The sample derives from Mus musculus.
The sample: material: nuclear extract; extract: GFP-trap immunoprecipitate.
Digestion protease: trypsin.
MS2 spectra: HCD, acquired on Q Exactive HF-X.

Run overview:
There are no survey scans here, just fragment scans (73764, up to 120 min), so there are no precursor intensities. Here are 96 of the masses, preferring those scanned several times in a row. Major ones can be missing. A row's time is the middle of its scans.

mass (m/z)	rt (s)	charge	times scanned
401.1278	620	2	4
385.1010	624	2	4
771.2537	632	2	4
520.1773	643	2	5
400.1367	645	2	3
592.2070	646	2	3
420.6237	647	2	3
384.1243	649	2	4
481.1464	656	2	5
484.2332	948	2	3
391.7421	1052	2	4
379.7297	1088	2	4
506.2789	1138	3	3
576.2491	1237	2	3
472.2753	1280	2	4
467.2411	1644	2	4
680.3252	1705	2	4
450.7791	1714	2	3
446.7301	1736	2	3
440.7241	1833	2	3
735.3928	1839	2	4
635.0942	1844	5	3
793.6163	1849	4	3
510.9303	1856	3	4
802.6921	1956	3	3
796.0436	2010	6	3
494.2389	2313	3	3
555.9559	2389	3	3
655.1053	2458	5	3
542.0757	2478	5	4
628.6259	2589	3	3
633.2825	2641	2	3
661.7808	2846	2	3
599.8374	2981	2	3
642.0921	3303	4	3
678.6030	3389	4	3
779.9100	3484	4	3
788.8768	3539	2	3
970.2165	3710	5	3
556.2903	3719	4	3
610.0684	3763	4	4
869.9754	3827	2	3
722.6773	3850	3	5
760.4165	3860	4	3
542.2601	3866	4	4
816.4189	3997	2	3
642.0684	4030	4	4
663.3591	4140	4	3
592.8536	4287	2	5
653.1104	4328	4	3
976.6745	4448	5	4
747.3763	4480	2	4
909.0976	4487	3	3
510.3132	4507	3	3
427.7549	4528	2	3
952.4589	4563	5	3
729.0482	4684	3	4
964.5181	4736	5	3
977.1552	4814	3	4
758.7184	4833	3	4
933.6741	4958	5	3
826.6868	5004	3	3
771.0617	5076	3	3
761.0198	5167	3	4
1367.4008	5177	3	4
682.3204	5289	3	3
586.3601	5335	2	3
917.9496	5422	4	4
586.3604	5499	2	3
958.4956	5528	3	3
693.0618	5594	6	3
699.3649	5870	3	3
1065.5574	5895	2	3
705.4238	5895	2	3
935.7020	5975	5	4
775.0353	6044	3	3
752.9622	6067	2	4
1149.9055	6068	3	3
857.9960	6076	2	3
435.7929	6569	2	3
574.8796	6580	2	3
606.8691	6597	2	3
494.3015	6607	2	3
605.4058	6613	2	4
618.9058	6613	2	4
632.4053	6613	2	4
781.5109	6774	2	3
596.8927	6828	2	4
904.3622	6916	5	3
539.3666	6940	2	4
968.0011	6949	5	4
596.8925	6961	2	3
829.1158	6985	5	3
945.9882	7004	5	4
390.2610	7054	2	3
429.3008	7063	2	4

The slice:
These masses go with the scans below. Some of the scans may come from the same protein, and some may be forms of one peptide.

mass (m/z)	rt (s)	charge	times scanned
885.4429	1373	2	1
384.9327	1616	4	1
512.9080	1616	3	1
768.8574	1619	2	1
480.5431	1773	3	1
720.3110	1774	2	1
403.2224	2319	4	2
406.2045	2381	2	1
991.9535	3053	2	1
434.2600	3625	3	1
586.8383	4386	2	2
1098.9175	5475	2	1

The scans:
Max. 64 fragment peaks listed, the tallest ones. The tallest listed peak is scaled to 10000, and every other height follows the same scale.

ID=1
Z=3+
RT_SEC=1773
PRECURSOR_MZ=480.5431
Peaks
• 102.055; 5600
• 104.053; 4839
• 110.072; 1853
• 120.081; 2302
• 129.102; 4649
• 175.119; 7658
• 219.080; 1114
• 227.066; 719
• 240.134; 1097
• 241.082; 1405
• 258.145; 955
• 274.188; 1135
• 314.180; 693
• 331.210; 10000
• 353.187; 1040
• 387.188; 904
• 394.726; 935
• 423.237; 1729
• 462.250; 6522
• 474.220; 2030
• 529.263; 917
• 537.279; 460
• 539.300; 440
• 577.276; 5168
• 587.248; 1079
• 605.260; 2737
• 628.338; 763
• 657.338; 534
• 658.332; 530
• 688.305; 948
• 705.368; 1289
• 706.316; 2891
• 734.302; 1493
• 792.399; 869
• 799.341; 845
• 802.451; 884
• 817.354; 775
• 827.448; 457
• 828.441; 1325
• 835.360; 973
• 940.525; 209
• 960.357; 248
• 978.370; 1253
Candidates:
  KEESMEEDMGVR 0.99
Peak identities: 175.12 y1, 274.19 y2, 331.21 y3, 462.25 y4, 577.28 y5, 706.32 y6, 835.36 y7, 258.15 b2, 387.19 b3, 474.22 b4, 605.26 b5, 734.30 b6, 978.37 b8, 314.18 y3-NH3, 688.31 y6-H2O, 817.35 y7-H2O, 240.13 b2-H2O, 587.25 b5-H2O, 960.36 b8-H2O, 219.08 internal SM, 102.06 imm. E, 104.05 imm. M

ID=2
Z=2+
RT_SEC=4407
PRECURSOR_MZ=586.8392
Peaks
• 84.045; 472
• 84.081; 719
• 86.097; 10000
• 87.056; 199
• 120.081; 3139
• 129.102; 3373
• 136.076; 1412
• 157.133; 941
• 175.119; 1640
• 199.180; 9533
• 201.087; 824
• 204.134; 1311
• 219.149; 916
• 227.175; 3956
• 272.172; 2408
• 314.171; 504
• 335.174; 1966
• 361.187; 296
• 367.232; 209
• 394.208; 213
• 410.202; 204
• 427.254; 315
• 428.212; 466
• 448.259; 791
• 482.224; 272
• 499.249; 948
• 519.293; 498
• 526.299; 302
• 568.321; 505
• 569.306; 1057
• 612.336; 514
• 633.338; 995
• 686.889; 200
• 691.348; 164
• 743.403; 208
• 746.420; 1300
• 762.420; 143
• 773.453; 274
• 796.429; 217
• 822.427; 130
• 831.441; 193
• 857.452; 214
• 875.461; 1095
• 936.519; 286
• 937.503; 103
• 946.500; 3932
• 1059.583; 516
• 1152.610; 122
Candidates:
  LLAELNAIMGK 0.99
Peak identities: 204.13 y2, 335.17 y3, 448.26 y4, 519.29 y5, 633.34 y6, 746.42 y7, 875.46 y8, 946.50 y9, 1059.58 y10, 227.18 b2, 427.25 b4, 129.10 y1-H2O, 857.45 y8-H2O, 199.18 a2, 201.09 internal AE, 314.17 internal LAE, 428.21 internal AELN, 84.05 imm. E-H2O, 84.08 imm. K-NH3, 86.10 imm. L/I, 87.06 imm. N

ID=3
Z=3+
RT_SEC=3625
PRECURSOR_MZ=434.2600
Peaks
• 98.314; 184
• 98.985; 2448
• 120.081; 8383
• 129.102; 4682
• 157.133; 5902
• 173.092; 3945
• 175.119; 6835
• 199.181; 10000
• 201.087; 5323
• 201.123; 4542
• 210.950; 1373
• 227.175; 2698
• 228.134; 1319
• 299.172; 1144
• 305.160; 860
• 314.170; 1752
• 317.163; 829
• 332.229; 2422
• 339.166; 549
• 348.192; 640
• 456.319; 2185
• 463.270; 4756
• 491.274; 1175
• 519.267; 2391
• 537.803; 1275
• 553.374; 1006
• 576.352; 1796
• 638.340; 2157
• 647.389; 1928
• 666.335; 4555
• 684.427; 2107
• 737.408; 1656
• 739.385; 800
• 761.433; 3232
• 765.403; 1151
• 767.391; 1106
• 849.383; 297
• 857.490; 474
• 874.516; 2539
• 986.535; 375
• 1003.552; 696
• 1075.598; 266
Against scan 2, the neutral mass is about 128.09 Da heavier. Shared peaks include that scan's b2. Shifted by that mass: scan 2's y2 to 332.23 (y3 here), y3 to 463.27 (y4 here), y4 to 576.35 (y5 here), y5 to 647.39 (y6 here), y6 to 761.43 (y7 here).
Candidates:
  LLAELNAIMGKK 0.99
Peak identities: 332.23 y3, 463.27 y4, 576.35 y5, 647.39 y6, 761.43 y7, 874.52 y8, 1003.55 y9, 537.80 y10 2+, 227.18 b2, 129.10 y1-H2O, 857.49 y8-NH3, 986.54 y9-NH3, 199.18 a2, 299.17 internal LNA, 314.17 internal LAE, 317.16 internal MGK

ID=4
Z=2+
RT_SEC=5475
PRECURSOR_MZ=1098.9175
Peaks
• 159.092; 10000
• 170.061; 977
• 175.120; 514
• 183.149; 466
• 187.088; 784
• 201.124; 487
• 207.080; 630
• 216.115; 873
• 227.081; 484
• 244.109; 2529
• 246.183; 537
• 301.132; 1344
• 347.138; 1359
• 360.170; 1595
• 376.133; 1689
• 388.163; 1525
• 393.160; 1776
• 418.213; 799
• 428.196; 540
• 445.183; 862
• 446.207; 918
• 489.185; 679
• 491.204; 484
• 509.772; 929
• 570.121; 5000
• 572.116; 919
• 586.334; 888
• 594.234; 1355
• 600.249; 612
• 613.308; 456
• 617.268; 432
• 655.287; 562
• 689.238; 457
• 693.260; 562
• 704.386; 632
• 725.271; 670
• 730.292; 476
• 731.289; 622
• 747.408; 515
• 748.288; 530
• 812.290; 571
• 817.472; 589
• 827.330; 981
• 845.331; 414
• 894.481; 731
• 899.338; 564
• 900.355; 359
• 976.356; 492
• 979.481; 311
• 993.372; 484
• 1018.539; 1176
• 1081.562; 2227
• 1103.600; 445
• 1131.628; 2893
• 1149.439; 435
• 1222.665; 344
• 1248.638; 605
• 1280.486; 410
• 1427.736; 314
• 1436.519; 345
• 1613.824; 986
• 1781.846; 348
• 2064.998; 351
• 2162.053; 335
Candidates:
  ASMGVNGMGGMSSMSSMSGGWGM 0.90
Peak identities: 207.08 y2, 393.16 y3, 594.23 y6, 725.27 y7, 899.34 y9, 347.14 b4, 446.21 b5, 617.27 b7, 428.20 b5-H2O, 600.25 b7-NH3, 731.29 b8-NH3, 845.33 b10-NH3, 1149.44 b13-H2O, 1280.49 b14-H2O, 418.21 a5, 301.13 internal GGW, 388.16 internal SGGW, 159.09 imm. W

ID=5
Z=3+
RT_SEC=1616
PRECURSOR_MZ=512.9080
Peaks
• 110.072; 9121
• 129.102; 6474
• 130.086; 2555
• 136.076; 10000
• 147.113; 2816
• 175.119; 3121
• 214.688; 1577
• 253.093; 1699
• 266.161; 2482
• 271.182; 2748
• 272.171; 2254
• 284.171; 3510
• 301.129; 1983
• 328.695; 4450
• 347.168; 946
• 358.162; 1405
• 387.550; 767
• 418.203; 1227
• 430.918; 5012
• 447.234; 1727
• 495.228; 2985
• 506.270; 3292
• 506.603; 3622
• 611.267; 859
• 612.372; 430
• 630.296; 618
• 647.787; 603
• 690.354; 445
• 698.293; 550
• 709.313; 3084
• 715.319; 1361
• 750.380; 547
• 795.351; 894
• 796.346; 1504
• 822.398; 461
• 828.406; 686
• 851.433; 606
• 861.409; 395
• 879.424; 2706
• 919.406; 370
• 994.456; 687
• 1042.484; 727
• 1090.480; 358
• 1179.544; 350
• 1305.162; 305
Candidates:
  NKDHYGIMMYHK 0.99
Peak identities: 147.11 y1, 284.17 y2, 447.23 y3, 709.31 y5, 822.40 y6, 879.42 y7, 1042.48 y8, 1179.54 y9, 647.79 y10 2+, 495.23 b4, 715.32 b6, 358.16 b6 2+, 828.41 b7, 1090.48 b9, 129.10 y1-H2O, 130.09 y1-NH3, 266.16 y2-H2O, 698.29 b6-NH3, 253.09 internal DH, 301.13 internal HY, 110.07 imm. H, 136.08 imm. Y

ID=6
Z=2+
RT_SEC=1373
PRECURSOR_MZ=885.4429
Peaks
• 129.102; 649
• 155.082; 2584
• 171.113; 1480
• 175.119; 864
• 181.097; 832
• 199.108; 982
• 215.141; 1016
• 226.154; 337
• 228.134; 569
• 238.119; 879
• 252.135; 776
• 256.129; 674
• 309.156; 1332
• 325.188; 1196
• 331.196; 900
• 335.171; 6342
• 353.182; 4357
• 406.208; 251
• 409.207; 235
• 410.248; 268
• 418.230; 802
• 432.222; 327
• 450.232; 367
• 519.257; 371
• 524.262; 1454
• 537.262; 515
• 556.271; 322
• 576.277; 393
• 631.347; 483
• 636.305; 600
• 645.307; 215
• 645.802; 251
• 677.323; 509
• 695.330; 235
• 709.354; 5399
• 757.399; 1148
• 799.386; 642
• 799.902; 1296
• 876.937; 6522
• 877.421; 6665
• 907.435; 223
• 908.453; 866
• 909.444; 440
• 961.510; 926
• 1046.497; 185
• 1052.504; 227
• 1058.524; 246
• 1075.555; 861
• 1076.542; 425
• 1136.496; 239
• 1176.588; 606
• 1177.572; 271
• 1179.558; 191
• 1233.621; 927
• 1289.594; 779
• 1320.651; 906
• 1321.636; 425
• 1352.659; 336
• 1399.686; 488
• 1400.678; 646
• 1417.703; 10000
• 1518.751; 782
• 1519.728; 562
Candidates:
  PGPTPSGTNVGSSGRSPSK 0.99
Peak identities: 331.20 y3, 418.23 y4, 631.35 y6, 961.51 y10, 1075.56 y11, 1176.59 y12, 1233.62 y13, 1320.65 y14, 1417.70 y15, 709.35 y15 2+, 1518.75 y16, 155.08 b2, 252.14 b3, 353.18 b4, 450.23 b5, 537.26 b6, 695.33 b8, 908.45 b10, 1052.50 b12, 1352.66 b15, 129.10 y1-H2O, 1058.52 y11-NH3, 1399.69 y15-H2O, 1400.68 y15-NH3, 799.39 y17-H2O 2+, 799.90 y17-NH3 2+, 335.17 b4-H2O, 432.22 b5-H2O, 519.26 b6-H2O, 576.28 b7-H2O, 677.32 b8-H2O, 1519.73 b17-NH3, 325.19 a4, 876.94 precursor-NH3 2+, 171.11 internal PT-CO, 181.10 internal PT-H2O, 199.11 internal PT, 238.12 internal GPT-H2O, 256.13 internal GPT, 556.27 internal PSGTNV

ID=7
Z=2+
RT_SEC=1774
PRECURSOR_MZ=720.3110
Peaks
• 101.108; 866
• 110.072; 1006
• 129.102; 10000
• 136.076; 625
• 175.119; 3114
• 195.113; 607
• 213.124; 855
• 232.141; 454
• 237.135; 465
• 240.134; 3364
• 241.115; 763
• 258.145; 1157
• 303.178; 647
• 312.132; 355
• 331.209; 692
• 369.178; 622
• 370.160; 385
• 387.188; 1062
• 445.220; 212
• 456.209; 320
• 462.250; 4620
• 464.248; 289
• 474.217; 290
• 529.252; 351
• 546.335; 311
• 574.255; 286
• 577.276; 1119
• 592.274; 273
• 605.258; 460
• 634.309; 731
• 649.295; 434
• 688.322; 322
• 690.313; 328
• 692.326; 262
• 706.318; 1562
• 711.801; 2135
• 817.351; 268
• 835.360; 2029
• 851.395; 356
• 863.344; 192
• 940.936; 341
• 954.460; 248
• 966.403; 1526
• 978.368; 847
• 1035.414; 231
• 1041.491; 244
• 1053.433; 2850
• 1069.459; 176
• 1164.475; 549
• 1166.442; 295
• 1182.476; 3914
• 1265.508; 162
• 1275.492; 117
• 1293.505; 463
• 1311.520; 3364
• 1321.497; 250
The same neutral mass as scan 1, at another charge and at about the same time. Recurring here: scan 1's b5, b8, y1, y3, y4, y5, y6 and y7.
Candidates:
  KEESMEEDMGVR 0.99
Peak identities: 175.12 y1, 331.21 y3, 462.25 y4, 577.28 y5, 706.32 y6, 835.36 y7, 966.40 y8, 1053.43 y9, 1182.48 y10, 1311.52 y11, 258.15 b2, 387.19 b3, 474.22 b4, 605.26 b5, 863.34 b7, 978.37 b8, 1166.44 b10, 1265.51 b11, 445.22 y4-NH3, 817.35 y7-H2O, 1035.41 y9-H2O, 1164.48 y10-H2O, 1293.51 y11-H2O, 240.13 b2-H2O, 241.12 b2-NH3, 369.18 b3-H2O, 370.16 b3-NH3, 456.21 b4-H2O, 101.11 a1, 711.80 precursor-NH3 2+

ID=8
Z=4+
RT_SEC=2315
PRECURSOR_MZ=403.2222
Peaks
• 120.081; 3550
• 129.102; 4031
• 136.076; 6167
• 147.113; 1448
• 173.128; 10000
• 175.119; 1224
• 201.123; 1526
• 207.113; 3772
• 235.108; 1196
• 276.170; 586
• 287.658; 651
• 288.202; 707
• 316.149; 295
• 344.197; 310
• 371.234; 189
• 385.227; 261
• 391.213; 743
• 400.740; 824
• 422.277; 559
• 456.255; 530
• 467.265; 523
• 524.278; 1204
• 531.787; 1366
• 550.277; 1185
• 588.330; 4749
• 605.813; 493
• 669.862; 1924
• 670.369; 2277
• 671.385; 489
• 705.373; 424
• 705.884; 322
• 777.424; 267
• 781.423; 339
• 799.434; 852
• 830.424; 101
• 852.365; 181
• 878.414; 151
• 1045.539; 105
Candidates:
  SLAYIERDVYRPK 0.99
Peak identities: 147.11 y1, 777.42 y6, 467.27 y7 2+, 531.79 y8 2+, 588.33 y9 2+, 669.86 y10 2+, 705.37 y11 2+, 201.12 b2, 524.28 b9 2+, 605.81 b10 2+, 129.10 y1-H2O, 1045.54 y8-NH3, 173.13 a2, 207.11 internal AY-CO, 235.11 internal AY, 136.08 imm. Y, 670.37 y10 2+ M+1

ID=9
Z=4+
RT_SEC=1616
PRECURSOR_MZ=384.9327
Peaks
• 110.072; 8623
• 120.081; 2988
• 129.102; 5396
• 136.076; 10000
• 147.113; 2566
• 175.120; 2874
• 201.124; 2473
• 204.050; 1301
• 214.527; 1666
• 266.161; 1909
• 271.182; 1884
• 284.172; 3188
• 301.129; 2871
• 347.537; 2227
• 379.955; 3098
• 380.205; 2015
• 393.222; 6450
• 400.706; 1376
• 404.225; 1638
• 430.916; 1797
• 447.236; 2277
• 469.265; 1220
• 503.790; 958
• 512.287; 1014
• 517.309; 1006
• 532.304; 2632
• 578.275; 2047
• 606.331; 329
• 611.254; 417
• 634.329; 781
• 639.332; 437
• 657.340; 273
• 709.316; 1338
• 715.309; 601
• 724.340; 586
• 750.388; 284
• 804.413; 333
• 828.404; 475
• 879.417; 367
The same neutral mass as scan 5, at another charge and at about the same time. Shared peaks include scan 5's b6, b7, y1, y2, y3, y5 and y7.
Candidates:
  NKDHYGIMMYHK 0.99
Peak identities: 147.11 y1, 284.17 y2, 447.24 y3, 578.28 y4, 709.32 y5, 879.42 y7, 715.31 b6, 828.40 b7, 129.10 y1-H2O, 266.16 y2-H2O, 110.07 imm. H, 136.08 imm. Y

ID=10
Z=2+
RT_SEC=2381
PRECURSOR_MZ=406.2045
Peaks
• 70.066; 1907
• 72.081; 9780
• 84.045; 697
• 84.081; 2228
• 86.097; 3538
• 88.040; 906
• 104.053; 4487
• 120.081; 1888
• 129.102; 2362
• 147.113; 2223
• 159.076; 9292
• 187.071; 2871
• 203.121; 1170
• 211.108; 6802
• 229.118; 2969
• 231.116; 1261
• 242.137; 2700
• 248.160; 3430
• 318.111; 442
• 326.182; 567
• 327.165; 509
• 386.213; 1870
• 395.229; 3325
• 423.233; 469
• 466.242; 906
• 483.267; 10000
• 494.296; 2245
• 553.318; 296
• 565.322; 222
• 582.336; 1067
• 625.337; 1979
Candidates:
  DAMVFTK 0.99
Peak identities: 147.11 y1, 248.16 y2, 395.23 y3, 494.30 y4, 625.34 y5, 187.07 b2, 318.11 b3, 129.10 y1-H2O, 88.04 a1, 159.08 a2, 203.12 internal MV-CO, 231.12 internal MV, 72.08 imm. V, 84.08 imm. K-NH3, 104.05 imm. M, 120.08 imm. F

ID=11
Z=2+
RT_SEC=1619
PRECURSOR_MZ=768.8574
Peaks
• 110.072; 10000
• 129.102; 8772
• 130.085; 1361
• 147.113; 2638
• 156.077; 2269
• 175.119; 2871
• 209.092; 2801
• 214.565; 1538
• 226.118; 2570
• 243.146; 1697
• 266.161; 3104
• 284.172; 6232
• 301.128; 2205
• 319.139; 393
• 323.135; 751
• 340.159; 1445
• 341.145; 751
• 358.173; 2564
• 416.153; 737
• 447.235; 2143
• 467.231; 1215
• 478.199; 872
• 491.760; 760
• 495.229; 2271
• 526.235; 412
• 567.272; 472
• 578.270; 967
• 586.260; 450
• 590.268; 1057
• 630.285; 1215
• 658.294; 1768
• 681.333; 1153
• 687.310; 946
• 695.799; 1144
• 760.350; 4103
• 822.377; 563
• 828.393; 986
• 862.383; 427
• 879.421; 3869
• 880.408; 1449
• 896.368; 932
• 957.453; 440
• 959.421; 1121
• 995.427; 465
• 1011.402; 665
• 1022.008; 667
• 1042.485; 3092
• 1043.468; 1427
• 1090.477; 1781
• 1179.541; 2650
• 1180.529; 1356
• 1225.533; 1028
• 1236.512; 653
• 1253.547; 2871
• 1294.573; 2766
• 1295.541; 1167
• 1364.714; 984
Same neutral mass as scan 9, in a different charge state and at about the same time. The peaks in common include scan 9's b7, y1, y2, y3, y4 and y7.
Candidates:
  NKDHYGIMMYHK 0.99
Peak identities: 147.11 y1, 284.17 y2, 447.24 y3, 578.27 y4, 879.42 y7, 1042.49 y8, 1179.54 y9, 590.27 y9 2+, 1294.57 y10, 243.15 b2, 358.17 b3, 495.23 b4, 658.29 b5, 828.39 b7, 1090.48 b9, 1253.55 b10, 695.80 b11 2+, 129.10 y1-H2O, 130.09 y1-NH3, 266.16 y2-H2O, 862.38 y7-NH3, 226.12 b2-NH3, 340.16 b3-H2O, 341.15 b3-NH3, 478.20 b4-NH3, 1236.51 b10-NH3, 760.35 precursor-NH3 2+, 301.13 internal HY, 110.07 imm. H

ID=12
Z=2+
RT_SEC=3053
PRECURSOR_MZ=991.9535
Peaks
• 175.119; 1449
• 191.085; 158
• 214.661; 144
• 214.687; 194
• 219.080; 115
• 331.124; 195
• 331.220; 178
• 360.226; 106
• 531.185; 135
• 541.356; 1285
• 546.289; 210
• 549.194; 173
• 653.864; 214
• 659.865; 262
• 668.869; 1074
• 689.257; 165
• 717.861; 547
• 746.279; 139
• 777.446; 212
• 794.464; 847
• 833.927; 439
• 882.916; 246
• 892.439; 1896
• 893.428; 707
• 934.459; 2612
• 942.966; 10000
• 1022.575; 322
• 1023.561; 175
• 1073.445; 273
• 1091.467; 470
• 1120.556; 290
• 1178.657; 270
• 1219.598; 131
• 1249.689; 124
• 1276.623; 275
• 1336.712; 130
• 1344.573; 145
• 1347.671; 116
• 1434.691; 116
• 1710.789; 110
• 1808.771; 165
Candidates:
  SMGTGDSAGVEVPSS[Phospho]PLRR 0.80
  SMGTGDSAGVEVPS[Phospho]SPLRR 0.15
The fragments leave the site open.
Peak identities, taking the likeliest candidate: 175.12 y1, 331.22 y2, 541.36 y4, 892.44 y7, 1120.56 y9, 1219.60 y10, 1276.62 y11, 1347.67 y12, 1434.69 y13, 717.86 y13 2+, 882.92 y17 2+, 219.08 b2, 549.19 b6, 1091.47 b12, 1808.77 b18, 794.46 y7-H3PO4, 1022.58 y9-H3PO4, 1178.66 y11-H3PO4, 1249.69 y12-H3PO4, 1336.71 y13-H3PO4, 668.87 y13-H3PO4 2+, 833.93 y17-H3PO4 2+, 531.19 b6-H2O, 689.26 b8-H2O, 746.28 b9-H2O, 1073.45 b12-H2O, 1344.57 b15-H3PO4, 1710.79 b18-H3PO4, 191.09 a2, 942.97 precursor-H3PO4 2+, 331.12 internal GTGD

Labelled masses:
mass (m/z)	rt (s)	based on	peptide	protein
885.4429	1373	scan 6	PGPTPSGTNVGSSGRSPSK	Sec61b
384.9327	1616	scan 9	NKDHYGIMMYHK	Morc3
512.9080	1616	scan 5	NKDHYGIMMYHK	Morc3
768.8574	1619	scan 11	NKDHYGIMMYHK	Morc3
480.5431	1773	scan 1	KEESMEEDMGVR	Morc3
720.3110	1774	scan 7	KEESMEEDMGVR	Morc3
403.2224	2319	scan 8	SLAYIERDVYRPK	Morc3
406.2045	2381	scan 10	DAMVFTK	Morc3
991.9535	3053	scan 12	SMGTGDSAGVEVPSS[Phospho]PLRR (site uncertain)	Zc3hc1
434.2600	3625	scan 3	LLAELNAIMGKK	Morc3
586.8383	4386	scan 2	LLAELNAIMGK	Morc3
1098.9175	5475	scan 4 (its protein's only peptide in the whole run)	ASMGVNGMGGMSSMSSMSGGWGM	Hnrnph1 (rests on one peptide)

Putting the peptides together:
- Scans 1, 2, 3, 5, 7, 8, 9, 10 and 11: 6 peptides of MORC family CW-type zinc finger protein 3 (Morc3, F7BJB9). These scans cover residues 114-120, 181-192, 281-293, 309-320 and 658-669 of its 942 residues.